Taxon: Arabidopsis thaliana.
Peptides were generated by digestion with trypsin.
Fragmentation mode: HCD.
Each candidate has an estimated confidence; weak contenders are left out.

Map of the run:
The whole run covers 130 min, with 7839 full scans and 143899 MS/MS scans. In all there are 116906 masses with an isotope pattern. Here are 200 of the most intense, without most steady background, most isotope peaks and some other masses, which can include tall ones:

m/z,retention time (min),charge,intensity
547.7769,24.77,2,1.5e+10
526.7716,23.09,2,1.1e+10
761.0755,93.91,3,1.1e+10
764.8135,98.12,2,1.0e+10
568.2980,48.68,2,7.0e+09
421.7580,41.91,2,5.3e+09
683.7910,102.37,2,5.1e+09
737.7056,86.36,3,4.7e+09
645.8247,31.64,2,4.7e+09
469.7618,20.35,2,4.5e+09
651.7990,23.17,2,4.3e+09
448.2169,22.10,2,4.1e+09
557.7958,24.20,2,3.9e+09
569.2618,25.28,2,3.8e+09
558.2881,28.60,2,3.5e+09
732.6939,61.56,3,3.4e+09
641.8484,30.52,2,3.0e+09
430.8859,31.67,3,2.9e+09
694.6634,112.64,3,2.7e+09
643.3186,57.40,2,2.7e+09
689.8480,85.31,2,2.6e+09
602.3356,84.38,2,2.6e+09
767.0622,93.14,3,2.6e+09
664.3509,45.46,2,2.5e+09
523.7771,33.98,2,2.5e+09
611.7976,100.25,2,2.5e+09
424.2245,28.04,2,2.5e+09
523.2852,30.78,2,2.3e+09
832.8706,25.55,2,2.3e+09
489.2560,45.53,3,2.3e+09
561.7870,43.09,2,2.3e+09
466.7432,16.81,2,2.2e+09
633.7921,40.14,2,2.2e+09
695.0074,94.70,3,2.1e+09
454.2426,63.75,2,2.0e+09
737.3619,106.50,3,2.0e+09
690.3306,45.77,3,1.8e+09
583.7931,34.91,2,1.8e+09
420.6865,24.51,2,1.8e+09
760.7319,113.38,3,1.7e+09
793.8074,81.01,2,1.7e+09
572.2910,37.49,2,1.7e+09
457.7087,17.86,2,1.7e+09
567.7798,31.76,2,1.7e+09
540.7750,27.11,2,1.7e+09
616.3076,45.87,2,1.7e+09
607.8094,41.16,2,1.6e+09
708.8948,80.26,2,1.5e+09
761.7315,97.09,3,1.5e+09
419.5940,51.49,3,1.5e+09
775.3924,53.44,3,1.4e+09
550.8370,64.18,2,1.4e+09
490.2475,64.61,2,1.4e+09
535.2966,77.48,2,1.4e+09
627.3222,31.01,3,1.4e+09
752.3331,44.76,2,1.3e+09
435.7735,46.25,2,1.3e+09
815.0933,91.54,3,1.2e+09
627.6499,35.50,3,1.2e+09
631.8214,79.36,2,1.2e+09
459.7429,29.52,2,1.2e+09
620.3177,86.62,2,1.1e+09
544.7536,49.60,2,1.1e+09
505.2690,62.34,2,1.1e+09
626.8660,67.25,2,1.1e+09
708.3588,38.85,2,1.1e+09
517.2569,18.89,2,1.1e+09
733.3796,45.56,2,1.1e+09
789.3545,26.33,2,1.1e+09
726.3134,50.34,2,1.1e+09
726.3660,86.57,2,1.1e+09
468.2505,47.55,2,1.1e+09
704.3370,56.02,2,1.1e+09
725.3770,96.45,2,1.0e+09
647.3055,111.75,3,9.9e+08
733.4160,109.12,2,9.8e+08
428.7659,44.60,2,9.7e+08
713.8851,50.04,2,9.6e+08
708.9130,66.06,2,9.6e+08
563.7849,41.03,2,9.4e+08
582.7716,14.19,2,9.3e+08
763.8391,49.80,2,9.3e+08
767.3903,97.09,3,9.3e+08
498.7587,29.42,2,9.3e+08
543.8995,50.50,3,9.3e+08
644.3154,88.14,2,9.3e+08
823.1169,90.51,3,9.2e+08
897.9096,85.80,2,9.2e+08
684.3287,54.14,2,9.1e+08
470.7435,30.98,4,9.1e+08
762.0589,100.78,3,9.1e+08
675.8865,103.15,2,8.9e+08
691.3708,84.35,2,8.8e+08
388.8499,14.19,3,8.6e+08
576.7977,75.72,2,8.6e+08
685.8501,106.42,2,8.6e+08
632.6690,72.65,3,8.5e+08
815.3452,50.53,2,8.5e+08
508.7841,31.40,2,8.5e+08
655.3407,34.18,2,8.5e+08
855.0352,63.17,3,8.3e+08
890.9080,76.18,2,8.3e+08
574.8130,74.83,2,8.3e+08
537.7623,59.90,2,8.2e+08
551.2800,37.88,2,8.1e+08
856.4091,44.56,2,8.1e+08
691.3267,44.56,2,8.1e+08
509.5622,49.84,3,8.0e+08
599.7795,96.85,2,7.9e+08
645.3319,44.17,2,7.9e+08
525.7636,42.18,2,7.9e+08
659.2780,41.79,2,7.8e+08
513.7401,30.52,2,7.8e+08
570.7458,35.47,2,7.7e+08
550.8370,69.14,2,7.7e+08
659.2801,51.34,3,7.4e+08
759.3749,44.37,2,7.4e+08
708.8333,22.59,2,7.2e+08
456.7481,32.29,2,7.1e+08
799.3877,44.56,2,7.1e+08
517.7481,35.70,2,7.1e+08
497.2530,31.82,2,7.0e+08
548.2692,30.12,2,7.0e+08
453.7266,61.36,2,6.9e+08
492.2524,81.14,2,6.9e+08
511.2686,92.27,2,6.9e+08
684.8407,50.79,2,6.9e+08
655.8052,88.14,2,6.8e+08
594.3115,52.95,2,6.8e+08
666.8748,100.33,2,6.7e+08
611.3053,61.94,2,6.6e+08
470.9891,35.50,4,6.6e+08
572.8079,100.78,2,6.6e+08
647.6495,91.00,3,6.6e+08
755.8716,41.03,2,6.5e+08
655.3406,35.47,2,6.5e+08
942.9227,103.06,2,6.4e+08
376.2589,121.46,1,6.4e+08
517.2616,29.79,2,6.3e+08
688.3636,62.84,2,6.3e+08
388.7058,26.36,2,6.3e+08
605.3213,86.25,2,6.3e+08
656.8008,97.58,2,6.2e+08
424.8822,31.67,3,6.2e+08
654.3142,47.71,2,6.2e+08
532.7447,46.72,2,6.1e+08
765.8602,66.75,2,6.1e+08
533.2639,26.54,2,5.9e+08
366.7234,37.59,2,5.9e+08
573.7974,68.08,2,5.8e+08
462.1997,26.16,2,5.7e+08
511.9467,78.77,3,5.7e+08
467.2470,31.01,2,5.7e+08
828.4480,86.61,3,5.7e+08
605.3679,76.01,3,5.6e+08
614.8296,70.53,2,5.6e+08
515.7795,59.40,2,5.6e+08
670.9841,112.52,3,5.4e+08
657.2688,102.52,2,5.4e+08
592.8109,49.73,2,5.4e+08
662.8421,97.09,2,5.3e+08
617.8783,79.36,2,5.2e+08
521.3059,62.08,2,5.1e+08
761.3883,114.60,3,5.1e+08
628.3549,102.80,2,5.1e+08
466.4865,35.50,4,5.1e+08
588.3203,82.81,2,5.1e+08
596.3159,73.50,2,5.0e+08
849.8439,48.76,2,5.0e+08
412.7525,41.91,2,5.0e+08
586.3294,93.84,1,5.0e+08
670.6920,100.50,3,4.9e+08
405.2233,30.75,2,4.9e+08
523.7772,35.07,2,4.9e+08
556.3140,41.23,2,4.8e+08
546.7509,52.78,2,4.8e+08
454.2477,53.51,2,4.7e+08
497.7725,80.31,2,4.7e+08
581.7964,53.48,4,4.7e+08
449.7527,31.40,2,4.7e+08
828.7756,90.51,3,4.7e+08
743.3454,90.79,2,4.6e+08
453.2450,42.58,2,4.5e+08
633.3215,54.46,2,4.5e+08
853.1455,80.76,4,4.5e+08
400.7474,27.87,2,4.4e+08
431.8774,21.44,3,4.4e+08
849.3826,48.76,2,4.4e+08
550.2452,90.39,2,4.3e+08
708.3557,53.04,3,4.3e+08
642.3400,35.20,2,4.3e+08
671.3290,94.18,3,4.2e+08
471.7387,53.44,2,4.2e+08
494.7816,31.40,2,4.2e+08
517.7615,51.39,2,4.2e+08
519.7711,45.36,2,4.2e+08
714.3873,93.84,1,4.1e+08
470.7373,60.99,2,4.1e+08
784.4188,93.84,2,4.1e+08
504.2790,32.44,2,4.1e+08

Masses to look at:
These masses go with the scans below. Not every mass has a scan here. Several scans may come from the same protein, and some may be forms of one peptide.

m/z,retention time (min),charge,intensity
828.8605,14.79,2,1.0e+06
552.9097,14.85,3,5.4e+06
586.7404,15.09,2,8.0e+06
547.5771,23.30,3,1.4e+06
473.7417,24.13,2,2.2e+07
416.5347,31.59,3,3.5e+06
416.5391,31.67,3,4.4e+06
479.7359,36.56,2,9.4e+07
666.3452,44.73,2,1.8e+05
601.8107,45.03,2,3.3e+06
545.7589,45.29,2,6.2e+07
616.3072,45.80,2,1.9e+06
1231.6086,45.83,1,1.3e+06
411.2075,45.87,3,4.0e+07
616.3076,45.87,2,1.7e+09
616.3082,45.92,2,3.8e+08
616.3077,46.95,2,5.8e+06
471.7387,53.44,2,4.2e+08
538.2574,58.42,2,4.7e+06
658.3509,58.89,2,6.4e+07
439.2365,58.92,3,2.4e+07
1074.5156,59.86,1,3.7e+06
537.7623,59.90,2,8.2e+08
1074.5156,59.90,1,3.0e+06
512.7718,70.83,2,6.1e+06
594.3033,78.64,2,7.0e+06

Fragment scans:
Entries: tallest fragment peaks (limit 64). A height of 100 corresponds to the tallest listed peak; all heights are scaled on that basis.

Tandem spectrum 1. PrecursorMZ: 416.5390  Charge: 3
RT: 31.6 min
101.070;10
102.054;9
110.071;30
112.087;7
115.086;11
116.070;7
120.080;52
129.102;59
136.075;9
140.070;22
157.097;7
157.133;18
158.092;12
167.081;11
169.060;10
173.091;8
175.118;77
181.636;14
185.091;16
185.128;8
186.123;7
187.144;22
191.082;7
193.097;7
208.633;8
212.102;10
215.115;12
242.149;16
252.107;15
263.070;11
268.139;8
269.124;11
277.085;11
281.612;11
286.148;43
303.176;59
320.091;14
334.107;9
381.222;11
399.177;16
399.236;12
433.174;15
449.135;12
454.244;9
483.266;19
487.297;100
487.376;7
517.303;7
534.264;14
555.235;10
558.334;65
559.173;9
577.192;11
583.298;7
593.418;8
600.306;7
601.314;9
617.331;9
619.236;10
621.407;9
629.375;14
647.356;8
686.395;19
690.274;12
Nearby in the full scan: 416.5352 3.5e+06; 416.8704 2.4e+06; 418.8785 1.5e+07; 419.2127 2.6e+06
Peaks accounted for:
175.118	y1
303.176	y2
208.633	y3(2+)
487.297	y4
558.334	y5
629.375	y6
686.395	y7
433.174	b4
619.236	b6
690.274	b7
158.092	y1-NH3
286.148	y2-NH3
399.236	y3-NH3
555.235	b6-CH4SO
157.133	AI-CO internal
185.128	AI internal
242.149	IQ internal
263.070	DM(+15.99) internal
277.085	M(+15.99)E internal
320.091	GDM(+15.99) internal
334.107	M(+15.99)EG internal
449.135	GDM(+15.99)E internal
101.070	Imm-Q
102.054	Imm-E
112.087	Imm-R-NH3
Sequence: IGDM(+15.99)EGAAAIQR
Confidence in the match: 99%
Other possibilities: none close

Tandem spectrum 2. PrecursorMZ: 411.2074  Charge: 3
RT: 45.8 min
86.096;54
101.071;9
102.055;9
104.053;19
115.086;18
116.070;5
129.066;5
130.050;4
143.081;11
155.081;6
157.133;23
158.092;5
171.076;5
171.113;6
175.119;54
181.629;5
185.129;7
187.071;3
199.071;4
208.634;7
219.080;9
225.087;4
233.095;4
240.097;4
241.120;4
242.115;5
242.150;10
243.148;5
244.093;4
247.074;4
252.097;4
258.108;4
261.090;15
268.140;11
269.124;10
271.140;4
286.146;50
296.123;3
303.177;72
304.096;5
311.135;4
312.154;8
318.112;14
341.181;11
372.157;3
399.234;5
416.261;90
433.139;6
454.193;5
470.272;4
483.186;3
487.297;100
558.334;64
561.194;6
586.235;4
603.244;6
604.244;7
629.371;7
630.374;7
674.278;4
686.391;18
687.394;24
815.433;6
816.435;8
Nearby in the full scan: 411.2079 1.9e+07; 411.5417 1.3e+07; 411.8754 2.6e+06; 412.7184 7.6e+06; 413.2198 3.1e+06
Against scan 1, the neutral mass is about 15.99 Da lighter. The peaks in common include scan 1's y1, y2, y3(2+), y4, y5, y6 and y7. Shifted by that mass: scan 1's b6 to 603.244, b7 to 674.278.
Peaks accounted for:
175.119	y1
303.177	y2
416.261	y3
208.634	y3(2+)
487.297	y4
558.334	y5
629.371	y6
686.391	y7
815.433	y8
171.113	b2
603.244	b6
674.278	b7
158.092	y1-NH3
399.234	y3-NH3
470.272	y4-NH3
115.086	AA-CO internal
129.066	GA internal
143.081	AA internal
157.133	AI-CO internal
185.129	AI internal
187.071	EG internal
219.080	DM-CO internal
233.095	ME-CO internal
240.097	EGA-H2O internal
242.150	IQ internal
247.074	DM internal
258.108	EGA internal
261.090	ME internal
271.140	GAAA internal
304.096	GDM internal
318.112	MEG internal
433.139	GDME internal
86.096	Imm-L/I
101.071	Imm-Q
102.055	Imm-E
104.053	Imm-M
Sequence: IGDMEGAAAIQR
Confidence in the match: 99%
Other possibilities: none close

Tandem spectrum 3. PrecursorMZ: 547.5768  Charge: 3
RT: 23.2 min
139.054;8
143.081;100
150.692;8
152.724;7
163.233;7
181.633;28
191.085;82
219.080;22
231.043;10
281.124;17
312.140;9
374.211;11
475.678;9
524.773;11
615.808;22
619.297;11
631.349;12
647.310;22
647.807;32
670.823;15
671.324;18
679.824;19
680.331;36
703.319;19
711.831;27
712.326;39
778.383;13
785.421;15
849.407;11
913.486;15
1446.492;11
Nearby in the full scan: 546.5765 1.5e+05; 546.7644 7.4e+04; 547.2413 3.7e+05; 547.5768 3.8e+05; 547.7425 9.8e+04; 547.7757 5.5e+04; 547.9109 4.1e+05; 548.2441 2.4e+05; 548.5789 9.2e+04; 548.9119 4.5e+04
Peaks accounted for:
374.211	y3
631.349	y5
778.383	y6
524.773	y9(2+)
647.310	y12(2+)
711.831	y13(2+)
219.080	b2
785.421	y7-CH4SO
913.486	y8-CH4SO
679.824	y13-CH4SO(2+)
703.319	y13-NH3(2+)
191.085	a2
647.807	y12(2+)+i
712.326	y13(2+)+i
Sequence: SMEGGMAQAM(+15.99)KEQAR
Confidence in the match: 85%
Other possibilities: none close

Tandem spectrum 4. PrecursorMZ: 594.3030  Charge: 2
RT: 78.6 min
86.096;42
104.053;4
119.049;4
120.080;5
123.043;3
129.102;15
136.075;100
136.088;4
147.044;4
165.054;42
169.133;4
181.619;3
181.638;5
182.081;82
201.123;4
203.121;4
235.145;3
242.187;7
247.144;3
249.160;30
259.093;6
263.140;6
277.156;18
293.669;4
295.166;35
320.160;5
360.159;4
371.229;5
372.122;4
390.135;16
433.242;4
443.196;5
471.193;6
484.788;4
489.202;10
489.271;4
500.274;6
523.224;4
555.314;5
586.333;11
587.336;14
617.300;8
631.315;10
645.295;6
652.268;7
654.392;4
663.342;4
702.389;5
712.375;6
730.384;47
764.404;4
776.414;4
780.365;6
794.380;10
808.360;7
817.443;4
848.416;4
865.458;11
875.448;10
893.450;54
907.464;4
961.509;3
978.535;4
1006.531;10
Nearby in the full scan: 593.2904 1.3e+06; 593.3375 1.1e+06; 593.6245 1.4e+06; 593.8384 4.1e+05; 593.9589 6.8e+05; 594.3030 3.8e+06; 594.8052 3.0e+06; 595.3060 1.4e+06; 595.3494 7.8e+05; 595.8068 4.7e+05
Peaks accounted for:
182.081	y1
295.166	y2
242.187	b2
371.229	b3
500.274	b4
631.315	b5
730.384	b6
893.450	b7
1006.531	b8
277.156	y2-H2O
712.375	b6-H2O
875.448	b7-H2O
702.389	a6
978.535	a8
235.145	VY-CO internal
259.093	EE internal
263.140	VY internal
360.159	EMV internal
372.122	EEM-H2O internal
390.135	EEM internal
489.202	EEMV internal
523.224	EMVY internal
86.096	Imm-L/I
104.053	Imm-M
136.075	Imm-Y
Sequence: LKEEMVYLY
Confidence in the match: 99%
Other possibilities: none close

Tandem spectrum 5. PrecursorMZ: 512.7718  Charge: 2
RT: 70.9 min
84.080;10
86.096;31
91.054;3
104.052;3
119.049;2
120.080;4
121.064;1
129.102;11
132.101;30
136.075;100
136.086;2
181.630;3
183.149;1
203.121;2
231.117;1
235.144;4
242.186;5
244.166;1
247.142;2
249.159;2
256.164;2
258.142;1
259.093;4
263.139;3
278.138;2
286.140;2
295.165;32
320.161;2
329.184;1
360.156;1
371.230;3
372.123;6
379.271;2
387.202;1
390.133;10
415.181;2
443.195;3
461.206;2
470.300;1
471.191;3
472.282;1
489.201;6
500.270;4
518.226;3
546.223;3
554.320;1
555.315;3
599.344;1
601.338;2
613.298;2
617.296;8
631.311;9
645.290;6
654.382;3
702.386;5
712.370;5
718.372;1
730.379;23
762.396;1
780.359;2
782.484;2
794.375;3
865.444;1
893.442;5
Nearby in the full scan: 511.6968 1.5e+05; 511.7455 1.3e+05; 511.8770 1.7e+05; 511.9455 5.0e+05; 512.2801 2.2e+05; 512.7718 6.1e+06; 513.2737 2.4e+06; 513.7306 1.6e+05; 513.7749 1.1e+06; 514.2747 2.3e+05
Compared with scan 4, the neutral mass is about 163.06 Da lighter. The peaks in common include scan 4's b2, b3, b4, b5, b6 and b7. Moved by the same mass: scan 4's y2 to 132.101 (y1 here).
Peaks accounted for:
132.101	y1
295.165	y2
242.186	b2
371.230	b3
500.270	b4
631.311	b5
730.379	b6
893.442	b7
613.298	b5-H2O
712.370	b6-H2O
702.386	a6
865.444	a7
203.121	MV-CO internal
231.117	MV internal
235.144	VY-CO internal
258.142	KE internal
259.093	EE internal
263.139	VY internal
360.156	EMV internal
372.123	EEM-H2O internal
390.133	EEM internal
489.201	EEMV internal
518.226	KEEM internal
84.080	Imm-K-NH3
86.096	Imm-L/I
104.052	Imm-M
136.075	Imm-Y
Sequence: LKEEMVYL
Confidence in the match: 99%
Other possibilities: none close

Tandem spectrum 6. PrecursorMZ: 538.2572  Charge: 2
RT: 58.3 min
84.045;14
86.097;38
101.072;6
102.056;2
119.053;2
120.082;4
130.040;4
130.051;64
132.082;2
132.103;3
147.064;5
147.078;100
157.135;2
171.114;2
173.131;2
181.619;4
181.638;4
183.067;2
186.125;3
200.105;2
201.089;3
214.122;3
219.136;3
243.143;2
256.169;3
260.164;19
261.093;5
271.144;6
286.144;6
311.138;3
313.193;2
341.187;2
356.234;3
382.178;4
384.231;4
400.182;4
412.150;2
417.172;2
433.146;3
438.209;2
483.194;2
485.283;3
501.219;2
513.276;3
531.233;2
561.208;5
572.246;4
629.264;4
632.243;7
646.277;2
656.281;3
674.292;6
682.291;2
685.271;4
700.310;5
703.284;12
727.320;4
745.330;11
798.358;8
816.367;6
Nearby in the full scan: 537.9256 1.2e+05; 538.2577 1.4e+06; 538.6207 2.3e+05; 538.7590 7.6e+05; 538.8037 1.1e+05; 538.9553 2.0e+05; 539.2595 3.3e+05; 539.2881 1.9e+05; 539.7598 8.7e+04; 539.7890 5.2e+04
Compared with scan 2, this peptide measures about 156.10 Da lighter. Recurring here: scan 2's b2 and b7. Shifted by that mass: scan 2's y2 to 147.078 (y1 here), y3 to 260.164 (y2 here).
Peaks accounted for:
147.078	y1
260.164	y2
171.114	b2
286.144	b3
674.292	b7
745.330	b8
816.367	b9
130.051	y1-NH3
313.193	y3-H2O
384.231	y4-H2O
513.276	y6-NH3
656.281	b7-H2O
727.320	b8-H2O
798.358	b9-H2O
200.105	GAA internal
214.122	AAA internal
256.169	AAI internal
261.093	ME internal
271.144	GAAA internal
433.146	GDME internal
84.045	Imm-E-H2O
86.097	Imm-L/I
101.072	Imm-Q
102.056	Imm-E
Sequence: IGDMEGAAAIQ
Confidence in the match: 99%
Other possibilities: none close

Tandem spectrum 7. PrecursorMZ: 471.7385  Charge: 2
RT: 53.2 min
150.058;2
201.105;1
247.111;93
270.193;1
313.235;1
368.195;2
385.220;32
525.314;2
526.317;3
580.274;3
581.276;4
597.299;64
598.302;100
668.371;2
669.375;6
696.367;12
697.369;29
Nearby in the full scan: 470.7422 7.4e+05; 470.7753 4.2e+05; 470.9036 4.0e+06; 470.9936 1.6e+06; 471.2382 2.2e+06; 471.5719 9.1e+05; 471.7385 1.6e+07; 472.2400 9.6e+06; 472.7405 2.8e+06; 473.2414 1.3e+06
Peaks accounted for:
150.058	y1
247.111	y2
270.193	b2
385.220	b3
597.299	b5
696.367	b6
368.195	b3-NH3
580.274	b5-NH3
668.371	a6
Sequence: RLDPDVPM
Confidence in the match: 99%
Other possibilities: none close

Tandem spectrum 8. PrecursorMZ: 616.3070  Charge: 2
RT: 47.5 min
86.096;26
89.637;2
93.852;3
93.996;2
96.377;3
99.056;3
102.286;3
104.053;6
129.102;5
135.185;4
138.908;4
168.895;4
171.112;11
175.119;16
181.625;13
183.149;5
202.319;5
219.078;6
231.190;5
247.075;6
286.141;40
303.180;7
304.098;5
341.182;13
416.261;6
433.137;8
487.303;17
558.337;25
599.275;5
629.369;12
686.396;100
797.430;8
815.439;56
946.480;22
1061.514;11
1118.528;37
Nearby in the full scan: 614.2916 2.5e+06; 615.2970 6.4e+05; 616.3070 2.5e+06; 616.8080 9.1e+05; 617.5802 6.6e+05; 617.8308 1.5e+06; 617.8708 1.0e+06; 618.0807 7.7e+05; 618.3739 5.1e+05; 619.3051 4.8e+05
The same neutral mass as scan 2, in a different charge state, but 2 min later. Recurring here: that scan's y1, y2, y3, y4, y5, y6, y7 and y8.
Peaks accounted for:
175.119	y1
303.180	y2
416.261	y3
487.303	y4
558.337	y5
629.369	y6
686.396	y7
815.439	y8
946.480	y9
1061.514	y10
1118.528	y11
171.112	b2
286.141	b3
797.430	y8-H2O
219.078	DM-CO internal
247.075	DM internal
304.098	GDM internal
433.137	GDME internal
86.096	Imm-L/I
104.053	Imm-M
Sequence: IGDMEGAAAIQR
Confidence in the match: 99%
Other possibilities: none close

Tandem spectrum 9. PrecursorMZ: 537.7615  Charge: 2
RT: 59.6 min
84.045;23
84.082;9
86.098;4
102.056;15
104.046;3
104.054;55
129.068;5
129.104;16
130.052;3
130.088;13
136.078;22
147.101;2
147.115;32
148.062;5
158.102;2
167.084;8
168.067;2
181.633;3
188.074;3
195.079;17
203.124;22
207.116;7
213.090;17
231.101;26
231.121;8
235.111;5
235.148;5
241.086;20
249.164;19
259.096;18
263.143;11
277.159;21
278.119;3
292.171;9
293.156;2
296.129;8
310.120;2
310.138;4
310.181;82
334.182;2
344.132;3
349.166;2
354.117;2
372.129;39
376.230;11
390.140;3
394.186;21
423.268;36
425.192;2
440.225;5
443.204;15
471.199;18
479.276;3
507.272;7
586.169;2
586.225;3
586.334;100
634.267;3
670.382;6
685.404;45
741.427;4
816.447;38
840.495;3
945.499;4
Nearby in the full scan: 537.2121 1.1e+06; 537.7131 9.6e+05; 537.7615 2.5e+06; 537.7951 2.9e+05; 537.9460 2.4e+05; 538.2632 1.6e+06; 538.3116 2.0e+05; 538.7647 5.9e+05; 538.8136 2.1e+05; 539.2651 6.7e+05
Peaks accounted for:
147.115	y1
310.181	y2
423.268	y3
586.334	y4
685.404	y5
816.447	y6
945.499	y7
259.096	b2
390.140	b3
129.104	y1-H2O
130.088	y1-NH3
292.171	y2-H2O
293.156	y2-NH3
241.086	b2-H2O
372.129	b3-H2O
471.199	b4-H2O
634.267	b5-H2O
102.056	a1
231.101	a2
203.124	MV-CO internal
231.121	MV internal
235.148	VY-CO internal
249.164	YL-CO internal
263.143	VY internal
277.159	YL internal
376.230	VYL internal
394.186	MVY internal
440.225	YLY internal
507.272	MVYL internal
84.045	Imm-E-H2O
84.082	Imm-K-NH3
86.098	Imm-L/I
104.054	Imm-M
136.078	Imm-Y
Sequence: EEMVYLYK
Confidence in the match: 99%
Other possibilities: none close

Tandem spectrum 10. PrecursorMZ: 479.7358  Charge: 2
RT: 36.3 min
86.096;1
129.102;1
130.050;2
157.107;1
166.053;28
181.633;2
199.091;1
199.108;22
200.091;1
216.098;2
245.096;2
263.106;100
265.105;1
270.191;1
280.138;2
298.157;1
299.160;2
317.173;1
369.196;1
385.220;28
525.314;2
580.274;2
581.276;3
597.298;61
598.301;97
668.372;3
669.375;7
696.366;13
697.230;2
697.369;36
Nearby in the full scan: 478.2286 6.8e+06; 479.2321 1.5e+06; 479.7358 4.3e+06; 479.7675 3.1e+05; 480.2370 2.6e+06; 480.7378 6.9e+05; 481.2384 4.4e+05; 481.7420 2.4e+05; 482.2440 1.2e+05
Compared with scan 7, the neutral mass is about 15.99 Da heavier. Recurring here: that scan's b2, b3, b5 and b6. Moved by the same mass: scan 7's y1 to 166.053, y2 to 263.106.
Peaks accounted for:
166.053	y1
263.106	y2
270.191	b2
385.220	b3
597.298	b5
696.366	b6
199.108	y2-CH4SO
245.096	y2-H2O
580.274	b5-NH3
668.372	a6
86.096	Imm-L/I
Sequence: RLDPDVPM(+15.99)
Confidence in the match: 99%
Other possibilities: none close

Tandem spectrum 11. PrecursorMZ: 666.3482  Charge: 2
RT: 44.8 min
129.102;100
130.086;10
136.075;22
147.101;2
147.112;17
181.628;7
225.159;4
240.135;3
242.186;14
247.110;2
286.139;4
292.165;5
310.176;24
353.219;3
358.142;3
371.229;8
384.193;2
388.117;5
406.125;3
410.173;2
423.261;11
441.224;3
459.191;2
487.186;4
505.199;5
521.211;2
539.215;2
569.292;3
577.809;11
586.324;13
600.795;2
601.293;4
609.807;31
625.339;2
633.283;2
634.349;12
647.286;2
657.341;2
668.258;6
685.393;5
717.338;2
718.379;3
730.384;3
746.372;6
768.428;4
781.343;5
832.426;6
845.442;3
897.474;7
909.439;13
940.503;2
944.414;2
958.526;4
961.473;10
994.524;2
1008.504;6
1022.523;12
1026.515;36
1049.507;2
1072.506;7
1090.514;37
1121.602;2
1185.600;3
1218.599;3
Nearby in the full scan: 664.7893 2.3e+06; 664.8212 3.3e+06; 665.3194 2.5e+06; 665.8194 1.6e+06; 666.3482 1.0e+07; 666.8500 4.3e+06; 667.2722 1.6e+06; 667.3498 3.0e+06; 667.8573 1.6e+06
Compared with scan 9, the neutral mass is about 257.17 Da heavier. The peaks in common include scan 9's y1, y2, y3, y4 and y5.
Peaks accounted for:
147.112	y1
310.176	y2
423.261	y3
586.324	y4
685.393	y5
832.426	y6
961.473	y7
1090.514	y8
1218.599	y9
609.807	y9(2+)
242.186	b2
371.229	b3
746.372	b6
909.439	b7
1022.523	b8
129.102	y1-H2O
130.086	y1-NH3
292.165	y2-H2O
569.292	y4-NH3
768.428	y6-CH4SO
897.474	y7-CH4SO
1026.515	y8-CH4SO
1072.506	y8-H2O
577.809	y9-CH4SO(2+)
601.293	y9-NH3(2+)
225.159	b2-NH3
353.219	b3-H2O
845.442	b7-CH4SO
958.526	b8-CH4SO
718.379	a6
994.524	a8
634.349	prec-CH4SO(2+)
657.341	prec-H2O(2+)
247.110	M(+15.99)V internal
388.117	EEM(+15.99)-H2O internal
406.125	EEM(+15.99) internal
410.173	M(+15.99)VY internal
505.199	EEM(+15.99)V internal
539.215	EM(+15.99)VY internal
136.075	Imm-Y
Sequence: LKEEM(+15.99)VYLYK
Confidence in the match: 99%
Other possibilities: none close

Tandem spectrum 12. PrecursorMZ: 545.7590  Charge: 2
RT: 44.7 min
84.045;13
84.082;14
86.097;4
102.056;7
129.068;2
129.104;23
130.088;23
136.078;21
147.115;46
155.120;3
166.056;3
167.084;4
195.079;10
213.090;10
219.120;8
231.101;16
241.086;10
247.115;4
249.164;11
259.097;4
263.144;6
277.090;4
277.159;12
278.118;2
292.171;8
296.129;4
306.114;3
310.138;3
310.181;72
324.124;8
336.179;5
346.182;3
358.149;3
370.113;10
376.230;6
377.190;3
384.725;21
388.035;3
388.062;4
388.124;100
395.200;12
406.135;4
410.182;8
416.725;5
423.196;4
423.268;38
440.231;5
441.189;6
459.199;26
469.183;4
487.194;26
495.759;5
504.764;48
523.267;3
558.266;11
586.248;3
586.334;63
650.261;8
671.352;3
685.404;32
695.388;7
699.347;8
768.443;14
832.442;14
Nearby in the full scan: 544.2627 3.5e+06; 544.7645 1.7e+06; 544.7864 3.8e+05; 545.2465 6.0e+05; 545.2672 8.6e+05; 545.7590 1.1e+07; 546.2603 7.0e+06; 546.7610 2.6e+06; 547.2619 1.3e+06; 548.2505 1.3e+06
Compared with scan 9, the neutral mass is about 16.00 Da heavier. The peaks in common include that scan's b2, y1, y2, y3, y4 and y5. Shifted by that mass: scan 9's b3 to 406.135, y6 to 832.442.
Peaks accounted for:
147.115	y1
310.181	y2
423.268	y3
586.334	y4
685.404	y5
832.442	y6
416.725	y6(2+)
259.097	b2
406.135	b3
129.104	y1-H2O
130.088	y1-NH3
292.171	y2-H2O
768.443	y6-CH4SO
384.725	y6-CH4SO(2+)
241.086	b2-H2O
388.124	b3-H2O
487.194	b4-H2O
650.261	b5-H2O
102.056	a1
231.101	a2
219.120	M(+15.99)V-CO internal
247.115	M(+15.99)V internal
249.164	YL-CO internal
263.144	VY internal
277.090	EM(+15.99) internal
277.159	YL internal
376.230	VYL internal
410.182	M(+15.99)VY internal
523.267	M(+15.99)VYL internal
84.045	Imm-E-H2O
84.082	Imm-K-NH3
86.097	Imm-L/I
136.078	Imm-Y
Sequence: EEM(+15.99)VYLYK
Confidence in the match: 99%
Other possibilities: none close

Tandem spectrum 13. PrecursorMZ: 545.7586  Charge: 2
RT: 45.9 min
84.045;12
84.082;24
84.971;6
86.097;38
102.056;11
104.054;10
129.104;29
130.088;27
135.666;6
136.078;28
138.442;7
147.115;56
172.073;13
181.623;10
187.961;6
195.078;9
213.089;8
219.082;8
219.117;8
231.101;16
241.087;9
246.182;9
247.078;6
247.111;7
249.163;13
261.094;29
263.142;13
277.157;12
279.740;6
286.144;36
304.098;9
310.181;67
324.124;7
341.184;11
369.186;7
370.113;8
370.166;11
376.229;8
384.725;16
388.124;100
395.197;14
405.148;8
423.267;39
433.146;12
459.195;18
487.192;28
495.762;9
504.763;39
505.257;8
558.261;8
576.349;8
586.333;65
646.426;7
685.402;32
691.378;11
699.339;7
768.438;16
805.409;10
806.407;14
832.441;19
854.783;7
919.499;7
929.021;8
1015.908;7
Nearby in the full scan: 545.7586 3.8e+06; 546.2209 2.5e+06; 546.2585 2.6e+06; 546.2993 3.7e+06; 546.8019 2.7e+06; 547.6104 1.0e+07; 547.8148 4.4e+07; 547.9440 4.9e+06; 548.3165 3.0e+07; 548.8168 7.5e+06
Same precursor as scan 12. The peaks in common include scan 12's y1, y2, y3, y4, y5 and y6.
Peaks accounted for:
147.115	y1
310.181	y2
423.267	y3
586.333	y4
685.402	y5
832.441	y6
129.104	y1-H2O
130.088	y1-NH3
768.438	y6-CH4SO
241.087	b2-H2O
388.124	b3-H2O
487.192	b4-H2O
102.056	a1
231.101	a2
249.163	YL-CO internal
263.142	VY internal
277.157	YL internal
376.229	VYL internal
84.045	Imm-E-H2O
84.082	Imm-K-NH3
86.097	Imm-L/I
104.054	Imm-M
136.078	Imm-Y
Sequence: EEM(+15.99)VYLYK
Confidence in the match: 99%
Other possibilities: none close

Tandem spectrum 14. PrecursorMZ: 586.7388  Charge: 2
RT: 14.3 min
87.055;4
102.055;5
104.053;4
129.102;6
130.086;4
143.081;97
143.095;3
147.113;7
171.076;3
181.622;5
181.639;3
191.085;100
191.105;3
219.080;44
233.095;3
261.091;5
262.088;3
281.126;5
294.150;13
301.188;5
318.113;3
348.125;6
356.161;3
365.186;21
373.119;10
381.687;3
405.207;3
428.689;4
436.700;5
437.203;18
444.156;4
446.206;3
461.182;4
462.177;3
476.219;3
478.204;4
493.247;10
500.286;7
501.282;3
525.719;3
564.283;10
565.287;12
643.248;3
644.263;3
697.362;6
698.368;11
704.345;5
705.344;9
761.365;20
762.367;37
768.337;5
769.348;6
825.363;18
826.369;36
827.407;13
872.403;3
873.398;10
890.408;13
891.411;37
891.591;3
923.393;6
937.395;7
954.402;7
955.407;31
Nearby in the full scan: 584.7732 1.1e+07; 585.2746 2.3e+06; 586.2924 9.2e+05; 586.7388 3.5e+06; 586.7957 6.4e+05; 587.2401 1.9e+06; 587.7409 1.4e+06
Peaks accounted for:
147.113	y1
294.150	y2
365.186	y3
493.247	y4
564.283	y5
356.161	y6(2+)
768.337	y7
825.363	y8
954.402	y9
219.080	b2
348.125	b3
129.102	y1-H2O
130.086	y1-NH3
301.188	y3-CH4SO
476.219	y4-NH3
500.286	y5-CH4SO
704.345	y7-CH4SO
761.365	y8-CH4SO
890.408	y9-CH4SO
444.156	b5-H2O
191.085	a2
262.088	GGM(+15.99) internal
318.113	MEG internal
102.055	Imm-E
104.053	Imm-M
Sequence: SMEGGM(+15.99)AQAM(+15.99)K
Confidence in the match: 99%
Other possibilities: none close

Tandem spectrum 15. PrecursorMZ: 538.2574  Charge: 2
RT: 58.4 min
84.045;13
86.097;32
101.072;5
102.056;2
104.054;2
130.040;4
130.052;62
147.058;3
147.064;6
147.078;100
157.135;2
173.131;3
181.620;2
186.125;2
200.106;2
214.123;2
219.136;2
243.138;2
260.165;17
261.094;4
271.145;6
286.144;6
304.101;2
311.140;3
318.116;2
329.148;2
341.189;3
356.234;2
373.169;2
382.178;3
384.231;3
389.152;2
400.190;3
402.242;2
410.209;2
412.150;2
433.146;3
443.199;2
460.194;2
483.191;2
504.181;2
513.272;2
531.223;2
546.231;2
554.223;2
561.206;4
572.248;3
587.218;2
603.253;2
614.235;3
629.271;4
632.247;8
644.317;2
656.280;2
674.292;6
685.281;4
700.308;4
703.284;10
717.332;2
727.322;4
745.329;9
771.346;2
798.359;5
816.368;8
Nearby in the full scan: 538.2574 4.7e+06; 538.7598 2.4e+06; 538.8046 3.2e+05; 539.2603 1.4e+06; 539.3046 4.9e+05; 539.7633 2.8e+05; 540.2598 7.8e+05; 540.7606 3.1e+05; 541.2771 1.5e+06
Same precursor as scan 6 and at about the same time. Recurring here: that scan's b3, b7, b8, b9, y1 and y2.
Peaks accounted for:
147.078	y1
260.165	y2
402.242	y4
286.144	b3
546.231	b5
603.253	b6
674.292	b7
745.329	b8
816.368	b9
130.052	y1-NH3
243.138	y2-NH3
384.231	y4-H2O
513.272	y6-NH3
656.280	b7-H2O
727.322	b8-H2O
798.359	b9-H2O
717.332	a8
200.106	GAA internal
214.123	AAA internal
261.094	ME internal
271.145	GAAA internal
304.101	GDM internal
318.116	MEG internal
329.148	EGAA internal
389.152	MEGA internal
433.146	GDME internal
84.045	Imm-E-H2O
86.097	Imm-L/I
101.072	Imm-Q
102.056	Imm-E
104.054	Imm-M
Sequence: IGDMEGAAAIQ
Confidence in the match: 99%
Other possibilities: none close

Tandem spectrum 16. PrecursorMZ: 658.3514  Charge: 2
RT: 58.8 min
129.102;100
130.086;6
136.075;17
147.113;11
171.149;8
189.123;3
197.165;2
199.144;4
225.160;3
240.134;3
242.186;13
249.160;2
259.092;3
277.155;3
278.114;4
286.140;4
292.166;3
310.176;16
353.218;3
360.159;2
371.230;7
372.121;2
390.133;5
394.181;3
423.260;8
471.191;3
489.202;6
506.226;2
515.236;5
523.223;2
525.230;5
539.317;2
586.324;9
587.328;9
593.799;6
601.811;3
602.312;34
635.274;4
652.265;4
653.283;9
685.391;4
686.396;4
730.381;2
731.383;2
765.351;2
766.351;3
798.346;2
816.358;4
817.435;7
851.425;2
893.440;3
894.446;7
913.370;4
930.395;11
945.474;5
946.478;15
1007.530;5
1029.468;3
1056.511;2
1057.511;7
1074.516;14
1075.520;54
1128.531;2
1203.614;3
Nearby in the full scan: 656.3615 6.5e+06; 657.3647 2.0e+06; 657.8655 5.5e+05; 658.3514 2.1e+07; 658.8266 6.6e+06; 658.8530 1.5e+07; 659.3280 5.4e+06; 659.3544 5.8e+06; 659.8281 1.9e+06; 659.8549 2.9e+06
Relative to scan 11, the neutral mass is about 15.99 Da lighter. Recurring here: that scan's b2, b3, y1, y2, y3, y4 and y5. Shifted by that mass, divided by the ion's charge: that scan's b6 to 730.381, b7 to 893.440, y7 to 945.474, y8 to 1074.516, y9(2+) to 601.811.
Peaks accounted for:
147.113	y1
310.176	y2
423.260	y3
586.324	y4
685.391	y5
945.474	y7
1074.516	y8
601.811	y9(2+)
242.186	b2
371.230	b3
730.381	b6
893.440	b7
129.102	y1-H2O
130.086	y1-NH3
292.166	y2-H2O
1056.511	y8-H2O
225.160	b2-NH3
353.218	b3-H2O
360.159	EMV internal
372.121	EEM-H2O internal
390.133	EEM internal
394.181	MVY internal
489.202	EEMV internal
523.223	EMVY internal
136.075	Imm-Y
Sequence: LKEEMVYLYK
Confidence in the match: 99%
Other possibilities: none close

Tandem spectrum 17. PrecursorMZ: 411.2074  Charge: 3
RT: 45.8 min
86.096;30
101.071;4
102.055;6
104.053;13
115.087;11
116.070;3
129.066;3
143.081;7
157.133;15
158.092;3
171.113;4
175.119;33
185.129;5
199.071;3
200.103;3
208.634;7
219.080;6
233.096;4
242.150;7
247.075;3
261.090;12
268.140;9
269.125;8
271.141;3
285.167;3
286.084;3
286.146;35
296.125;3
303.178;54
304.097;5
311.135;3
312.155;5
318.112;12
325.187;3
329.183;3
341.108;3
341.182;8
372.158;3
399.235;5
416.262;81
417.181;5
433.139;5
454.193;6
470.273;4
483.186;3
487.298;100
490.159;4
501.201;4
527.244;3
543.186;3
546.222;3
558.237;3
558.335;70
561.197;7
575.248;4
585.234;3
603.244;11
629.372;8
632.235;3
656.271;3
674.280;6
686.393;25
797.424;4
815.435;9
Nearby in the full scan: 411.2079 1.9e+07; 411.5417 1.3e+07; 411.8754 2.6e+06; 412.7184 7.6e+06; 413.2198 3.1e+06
Same precursor as scan 2 and at about the same time. The peaks in common include scan 2's y2, y3, y3(2+), y4, y5, y6, y7 and y8.
Peaks accounted for:
175.119	y1
303.178	y2
416.262	y3
208.634	y3(2+)
487.298	y4
558.335	y5
629.372	y6
686.393	y7
815.435	y8
171.113	b2
417.181	b4
546.222	b5
603.244	b6
674.280	b7
158.092	y1-NH3
285.167	y2-H2O
399.235	y3-NH3
470.273	y4-NH3
797.424	y8-H2O
585.234	b6-H2O
656.271	b7-H2O
575.248	a6
115.087	AA-CO internal
129.066	GA internal
143.081	AA internal
157.133	AI-CO internal
185.129	AI internal
200.103	GAA internal
219.080	DM-CO internal
233.096	ME-CO internal
242.150	IQ internal
247.075	DM internal
261.090	ME internal
271.141	GAAA internal
304.097	GDM internal
318.112	MEG internal
433.139	GDME internal
86.096	Imm-L/I
101.071	Imm-Q
102.055	Imm-E
104.053	Imm-M
Sequence: IGDMEGAAAIQR
Confidence in the match: 99%
Other possibilities: none close

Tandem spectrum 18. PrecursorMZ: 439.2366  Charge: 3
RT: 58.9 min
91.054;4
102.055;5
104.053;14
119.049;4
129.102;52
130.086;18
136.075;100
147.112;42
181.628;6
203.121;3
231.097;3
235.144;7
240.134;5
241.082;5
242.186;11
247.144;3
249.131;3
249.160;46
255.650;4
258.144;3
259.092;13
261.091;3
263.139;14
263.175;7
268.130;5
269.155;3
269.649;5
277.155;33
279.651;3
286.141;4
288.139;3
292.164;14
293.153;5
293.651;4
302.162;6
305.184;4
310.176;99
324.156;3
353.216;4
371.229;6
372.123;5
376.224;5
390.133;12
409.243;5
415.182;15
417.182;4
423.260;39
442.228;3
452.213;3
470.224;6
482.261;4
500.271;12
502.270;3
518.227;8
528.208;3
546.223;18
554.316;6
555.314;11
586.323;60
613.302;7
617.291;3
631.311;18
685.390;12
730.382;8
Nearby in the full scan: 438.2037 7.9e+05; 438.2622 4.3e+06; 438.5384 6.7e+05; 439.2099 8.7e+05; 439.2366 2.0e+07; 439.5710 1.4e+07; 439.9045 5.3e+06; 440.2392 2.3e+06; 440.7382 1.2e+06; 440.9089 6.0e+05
Same neutral mass as scan 16, in a different charge state and at about the same time. Shared peaks include scan 16's b2, b3, b6, y1, y2, y3, y4 and y5.
Peaks accounted for:
147.112	y1
310.176	y2
423.260	y3
586.323	y4
685.390	y5
242.186	b2
371.229	b3
500.271	b4
631.311	b5
730.382	b6
129.102	y1-H2O
130.086	y1-NH3
292.164	y2-H2O
293.153	y2-NH3
353.216	b3-H2O
482.261	b4-H2O
613.302	b5-H2O
231.097	EE-CO internal
235.144	VY-CO internal
240.134	KE-H2O internal
241.082	EE-H2O internal
249.160	YL-CO internal
258.144	KE internal
259.092	EE internal
261.091	EM internal
263.139	VY internal
277.155	YL internal
372.123	EEM-H2O internal
376.224	VYL internal
390.133	EEM internal
518.227	KEEM internal
102.055	Imm-E
104.053	Imm-M
136.075	Imm-Y
Sequence: LKEEMVYLYK
Confidence in the match: 99%
Other possibilities: none close

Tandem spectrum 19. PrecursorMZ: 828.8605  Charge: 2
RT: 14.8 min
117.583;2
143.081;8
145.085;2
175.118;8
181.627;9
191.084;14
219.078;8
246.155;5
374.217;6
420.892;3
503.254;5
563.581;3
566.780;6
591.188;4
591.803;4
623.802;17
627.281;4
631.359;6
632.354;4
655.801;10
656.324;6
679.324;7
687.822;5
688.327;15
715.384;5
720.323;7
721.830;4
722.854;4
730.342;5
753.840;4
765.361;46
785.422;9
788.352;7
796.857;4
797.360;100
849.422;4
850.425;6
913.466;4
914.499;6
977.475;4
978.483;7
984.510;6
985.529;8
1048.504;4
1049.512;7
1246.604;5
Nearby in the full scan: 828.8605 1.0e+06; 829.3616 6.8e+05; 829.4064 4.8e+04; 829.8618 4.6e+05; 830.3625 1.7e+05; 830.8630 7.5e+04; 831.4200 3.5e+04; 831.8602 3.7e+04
Relative to scan 3, this peptide measures about 16.00 Da heavier. Shared peaks include that scan's b2, y3 and y5.
Peaks accounted for:
175.118	y1
246.155	y2
374.217	y3
503.254	y4
631.359	y5
849.422	y7
977.475	y8
1048.504	y9
219.078	b2
785.422	y7-CH4SO
591.188	b6-H2O
191.084	a2
796.857	prec-CH4SO(2+)
Sequence: SMEGGM(+15.99)AQAM(+15.99)KEQAR
Confidence in the match: 98%
Other possibilities: none close

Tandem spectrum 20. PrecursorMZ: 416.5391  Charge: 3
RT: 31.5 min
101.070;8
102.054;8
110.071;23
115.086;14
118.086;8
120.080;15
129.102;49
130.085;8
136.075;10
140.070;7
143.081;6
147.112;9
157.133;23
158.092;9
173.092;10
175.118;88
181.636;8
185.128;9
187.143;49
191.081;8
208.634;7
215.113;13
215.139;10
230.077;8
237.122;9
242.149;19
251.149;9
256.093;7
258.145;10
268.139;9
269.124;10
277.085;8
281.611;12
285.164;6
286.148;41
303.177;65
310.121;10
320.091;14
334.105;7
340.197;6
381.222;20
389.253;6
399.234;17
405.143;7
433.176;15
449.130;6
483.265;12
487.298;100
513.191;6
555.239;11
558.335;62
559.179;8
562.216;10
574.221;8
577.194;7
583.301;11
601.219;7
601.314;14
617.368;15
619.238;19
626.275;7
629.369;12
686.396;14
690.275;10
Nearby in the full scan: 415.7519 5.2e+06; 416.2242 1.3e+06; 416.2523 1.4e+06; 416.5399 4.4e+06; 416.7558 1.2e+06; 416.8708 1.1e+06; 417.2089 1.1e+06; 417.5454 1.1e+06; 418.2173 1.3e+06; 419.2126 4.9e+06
The same precursor as scan 1 and at about the same time. The peaks in common include that scan's b7, y1, y2, y3(2+), y4, y5, y6 and y7.
Peaks accounted for:
175.118	y1
303.177	y2
208.634	y3(2+)
487.298	y4
558.335	y5
629.369	y6
686.396	y7
433.176	b4
562.216	b5
619.238	b6
690.275	b7
158.092	y1-NH3
285.164	y2-H2O
286.148	y2-NH3
399.234	y3-NH3
555.239	b6-CH4SO
626.275	b7-CH4SO
258.145	a3
115.086	AA-CO internal
143.081	AA internal
157.133	AI-CO internal
185.128	AI internal
242.149	IQ internal
277.085	M(+15.99)E internal
320.091	GDM(+15.99) internal
334.105	M(+15.99)EG internal
405.143	M(+15.99)EGA internal
449.130	GDM(+15.99)E internal
101.070	Imm-Q
102.054	Imm-E
Sequence: IGDM(+15.99)EGAAAIQR
Confidence in the match: 99%
Other possibilities: none close

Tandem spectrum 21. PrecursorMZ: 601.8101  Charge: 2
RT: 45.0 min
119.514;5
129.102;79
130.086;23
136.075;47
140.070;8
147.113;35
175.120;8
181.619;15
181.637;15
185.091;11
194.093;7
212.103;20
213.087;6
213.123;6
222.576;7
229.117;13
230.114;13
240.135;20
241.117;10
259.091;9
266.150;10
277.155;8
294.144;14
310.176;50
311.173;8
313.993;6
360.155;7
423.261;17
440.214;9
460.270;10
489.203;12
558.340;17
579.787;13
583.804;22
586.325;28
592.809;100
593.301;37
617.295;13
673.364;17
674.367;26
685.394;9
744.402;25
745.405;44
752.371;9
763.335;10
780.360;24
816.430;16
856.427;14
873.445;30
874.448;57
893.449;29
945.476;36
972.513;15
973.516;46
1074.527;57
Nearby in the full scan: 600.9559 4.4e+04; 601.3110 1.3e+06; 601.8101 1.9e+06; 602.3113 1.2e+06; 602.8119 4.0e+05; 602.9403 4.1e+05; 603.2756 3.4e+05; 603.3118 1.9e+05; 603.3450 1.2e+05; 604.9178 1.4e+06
Against scan 18, this peptide measures about 113.08 Da lighter. Shared peaks include that scan's y1, y2, y3, y4 and y5. Moved by the same mass: scan 18's b6 to 617.295 (b5 here).
Peaks accounted for:
147.113	y1
310.176	y2
423.261	y3
586.325	y4
685.394	y5
816.430	y6
945.476	y7
1074.527	y8
617.295	b5
780.360	b6
893.449	b7
129.102	y1-H2O
130.086	y1-NH3
240.135	b2-H2O
241.117	b2-NH3
763.335	b6-NH3
592.809	prec-H2O(2+)
593.301	prec-NH3(2+)
259.091	EE internal
277.155	YL internal
489.203	EEMV internal
136.075	Imm-Y
Sequence: KEEMVYLYK
Confidence in the match: 99%
Other possibilities: none close

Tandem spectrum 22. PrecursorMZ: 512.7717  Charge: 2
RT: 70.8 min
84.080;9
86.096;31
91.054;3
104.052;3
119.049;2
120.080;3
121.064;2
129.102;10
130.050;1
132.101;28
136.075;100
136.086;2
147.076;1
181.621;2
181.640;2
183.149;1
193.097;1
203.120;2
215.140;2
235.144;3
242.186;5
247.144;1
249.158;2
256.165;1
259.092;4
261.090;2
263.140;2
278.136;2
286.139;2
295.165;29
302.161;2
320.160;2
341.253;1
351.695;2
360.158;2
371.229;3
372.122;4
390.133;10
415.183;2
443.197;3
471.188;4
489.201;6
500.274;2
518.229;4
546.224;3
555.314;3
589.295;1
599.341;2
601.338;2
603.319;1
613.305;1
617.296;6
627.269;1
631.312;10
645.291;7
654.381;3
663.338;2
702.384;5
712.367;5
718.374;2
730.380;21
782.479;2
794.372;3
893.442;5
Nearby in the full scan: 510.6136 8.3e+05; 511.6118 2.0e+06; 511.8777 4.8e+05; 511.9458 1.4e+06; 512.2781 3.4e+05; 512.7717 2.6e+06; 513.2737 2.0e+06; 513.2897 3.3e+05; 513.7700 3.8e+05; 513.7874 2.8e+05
The same precursor as scan 5 and at about the same time. The peaks in common include that scan's b2, b3, b4, b5, b6, b7, y1 and y2.
Peaks accounted for:
132.101	y1
295.165	y2
242.186	b2
371.229	b3
500.274	b4
631.312	b5
730.380	b6
893.442	b7
613.305	b5-H2O
712.367	b6-H2O
603.319	a5
702.384	a6
235.144	VY-CO internal
259.092	EE internal
261.090	EM internal
263.140	VY internal
360.158	EMV internal
372.122	EEM-H2O internal
390.133	EEM internal
489.201	EEMV internal
518.229	KEEM internal
84.080	Imm-K-NH3
86.096	Imm-L/I
104.052	Imm-M
136.075	Imm-Y
Sequence: LKEEMVYL
Confidence in the match: 99%
Other possibilities: none close

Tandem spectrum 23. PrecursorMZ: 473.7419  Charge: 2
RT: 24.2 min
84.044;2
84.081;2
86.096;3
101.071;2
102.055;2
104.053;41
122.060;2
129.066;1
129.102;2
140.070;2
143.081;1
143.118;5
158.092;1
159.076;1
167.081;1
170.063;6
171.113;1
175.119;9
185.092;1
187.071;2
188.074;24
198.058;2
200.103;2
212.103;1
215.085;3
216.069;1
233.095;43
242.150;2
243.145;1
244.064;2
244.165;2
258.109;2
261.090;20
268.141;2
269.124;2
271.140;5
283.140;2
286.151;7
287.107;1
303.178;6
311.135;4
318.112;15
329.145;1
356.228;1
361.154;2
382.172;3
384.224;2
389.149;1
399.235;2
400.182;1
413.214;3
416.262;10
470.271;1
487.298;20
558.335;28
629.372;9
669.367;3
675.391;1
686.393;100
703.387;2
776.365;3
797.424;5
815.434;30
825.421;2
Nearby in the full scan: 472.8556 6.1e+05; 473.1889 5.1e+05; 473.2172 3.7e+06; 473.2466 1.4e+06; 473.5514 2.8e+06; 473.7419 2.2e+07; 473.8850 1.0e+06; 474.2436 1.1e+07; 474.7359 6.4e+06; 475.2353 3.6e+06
Relative to scan 8, this peptide measures about 285.13 Da lighter. Shared peaks include scan 8's y1, y2, y3, y4, y5, y6, y7 and y8.
Peaks accounted for:
175.119	y1
303.178	y2
416.262	y3
487.298	y4
558.335	y5
629.372	y6
686.393	y7
815.434	y8
261.090	b2
318.112	b3
389.149	b4
158.092	y1-NH3
286.151	y2-NH3
399.235	y3-NH3
470.271	y4-NH3
669.367	y7-NH3
797.424	y8-H2O
233.095	a2
361.154	a4
129.066	GA internal
143.081	AA internal
159.076	EG-CO internal
187.071	EG internal
200.103	GAA internal
242.150	IQ internal
258.109	EGA internal
271.140	GAAA internal
329.145	EGAA internal
384.224	AAIQ internal
84.044	Imm-E-H2O
86.096	Imm-L/I
101.071	Imm-Q
102.055	Imm-E
104.053	Imm-M
Sequence: MEGAAAIQR
Confidence in the match: 99%
Other possibilities: none close

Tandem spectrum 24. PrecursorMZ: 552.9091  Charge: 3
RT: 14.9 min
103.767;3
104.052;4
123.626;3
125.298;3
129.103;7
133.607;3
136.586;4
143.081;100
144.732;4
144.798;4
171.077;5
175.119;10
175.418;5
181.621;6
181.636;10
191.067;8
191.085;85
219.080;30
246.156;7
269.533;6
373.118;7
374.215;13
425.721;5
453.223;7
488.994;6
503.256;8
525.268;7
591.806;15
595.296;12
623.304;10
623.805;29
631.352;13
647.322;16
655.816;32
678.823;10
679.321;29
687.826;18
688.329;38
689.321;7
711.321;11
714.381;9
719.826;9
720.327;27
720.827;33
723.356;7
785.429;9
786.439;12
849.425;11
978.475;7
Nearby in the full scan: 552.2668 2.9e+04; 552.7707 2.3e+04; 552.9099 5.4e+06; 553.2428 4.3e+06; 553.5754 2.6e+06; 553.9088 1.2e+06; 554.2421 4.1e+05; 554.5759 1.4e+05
The same neutral mass as scan 19, at another charge and at about the same time. Recurring here: scan 19's b2, y1, y2, y3, y4, y5 and y7.
Peaks accounted for:
175.119	y1
246.156	y2
374.215	y3
503.256	y4
631.352	y5
849.425	y7
719.826	y13(2+)
219.080	b2
785.429	y7-CH4SO
687.826	y13-CH4SO(2+)
191.085	a2
104.052	Imm-M
Sequence: SMEGGM(+15.99)AQAM(+15.99)KEQAR
Confidence in the match: 99%
Other possibilities: none close

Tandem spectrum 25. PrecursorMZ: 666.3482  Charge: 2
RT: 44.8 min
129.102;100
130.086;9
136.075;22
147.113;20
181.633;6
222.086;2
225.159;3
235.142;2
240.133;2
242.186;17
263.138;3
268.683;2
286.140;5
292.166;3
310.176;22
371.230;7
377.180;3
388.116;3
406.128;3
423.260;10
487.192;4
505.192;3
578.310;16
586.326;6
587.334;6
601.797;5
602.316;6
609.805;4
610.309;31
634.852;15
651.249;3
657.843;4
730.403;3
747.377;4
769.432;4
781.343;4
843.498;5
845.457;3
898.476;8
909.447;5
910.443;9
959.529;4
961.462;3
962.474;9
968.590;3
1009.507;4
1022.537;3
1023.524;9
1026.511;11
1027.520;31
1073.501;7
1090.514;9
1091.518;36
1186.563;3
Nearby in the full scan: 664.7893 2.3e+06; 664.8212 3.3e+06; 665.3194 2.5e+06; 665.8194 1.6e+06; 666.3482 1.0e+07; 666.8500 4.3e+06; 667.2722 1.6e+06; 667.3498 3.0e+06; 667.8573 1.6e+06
The same precursor as scan 11 and at about the same time. Recurring here: that scan's b8, y1, y2, y3, y4, y7, y8 and y9(2+).
Peaks accounted for:
147.113	y1
310.176	y2
423.260	y3
586.326	y4
961.462	y7
1090.514	y8
609.805	y9(2+)
242.186	b2
371.230	b3
909.447	b7
1022.537	b8
129.102	y1-H2O
130.086	y1-NH3
292.166	y2-H2O
1026.511	y8-CH4SO
1073.501	y8-NH3
225.159	b2-NH3
657.843	prec-NH3(2+)
388.116	EEM(+15.99)-H2O internal
406.128	EEM(+15.99) internal
136.075	Imm-Y
Sequence: LKEEM(+15.99)VYLYK
Confidence in the match: 99%
Other possibilities: none close

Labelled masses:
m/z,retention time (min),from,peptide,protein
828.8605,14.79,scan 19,SMEGGM(+15.99)AQAM(+15.99)KEQAR,MGN6.19
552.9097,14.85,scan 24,SMEGGM(+15.99)AQAM(+15.99)KEQAR,MGN6.19
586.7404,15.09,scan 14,SMEGGM(+15.99)AQAM(+15.99)K,MGN6.19
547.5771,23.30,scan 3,SMEGGMAQAM(+15.99)KEQAR,MGN6.19
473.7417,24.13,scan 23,MEGAAAIQR,MGN6.19
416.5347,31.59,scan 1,IGDM(+15.99)EGAAAIQR,MGN6.19
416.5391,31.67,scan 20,IGDM(+15.99)EGAAAIQR,MGN6.19
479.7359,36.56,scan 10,RLDPDVPM(+15.99),MGN6.19
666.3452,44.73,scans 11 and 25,LKEEM(+15.99)VYLYK,MGN6.19
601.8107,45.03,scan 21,KEEMVYLYK,MGN6.19
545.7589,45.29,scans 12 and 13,EEM(+15.99)VYLYK,MGN6.19
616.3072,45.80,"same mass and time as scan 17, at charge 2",IGDMEGAAAIQR,MGN6.19
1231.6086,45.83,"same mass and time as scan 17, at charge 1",IGDMEGAAAIQR,MGN6.19
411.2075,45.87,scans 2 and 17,IGDMEGAAAIQR,MGN6.19
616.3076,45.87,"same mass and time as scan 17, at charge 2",IGDMEGAAAIQR,MGN6.19
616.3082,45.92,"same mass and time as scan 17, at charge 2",IGDMEGAAAIQR,MGN6.19
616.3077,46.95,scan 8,IGDMEGAAAIQR,MGN6.19
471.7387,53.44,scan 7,RLDPDVPM,MGN6.19
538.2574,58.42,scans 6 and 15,IGDMEGAAAIQ,MGN6.19
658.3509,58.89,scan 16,LKEEMVYLYK,MGN6.19
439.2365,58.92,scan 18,LKEEMVYLYK,MGN6.19
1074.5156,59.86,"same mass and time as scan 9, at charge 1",EEMVYLYK,MGN6.19
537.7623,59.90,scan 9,EEMVYLYK,MGN6.19
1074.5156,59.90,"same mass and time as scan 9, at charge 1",EEMVYLYK,MGN6.19
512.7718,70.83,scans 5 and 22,LKEEMVYL,MGN6.19
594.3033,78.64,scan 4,LKEEMVYLY,MGN6.19

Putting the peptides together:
- Scans 1, 2, 3, 4, 5, 6, 7, 8, 9, 10, 11, 12, 13, 14, 15, 16, 17, 18, 19, 20, 21, 22, 23, 24 and 25: 11 peptides of Nucleic acid-binding protein (MGN6.19, F4JXC2). These scans cover residues 307-351 of its 351 residues.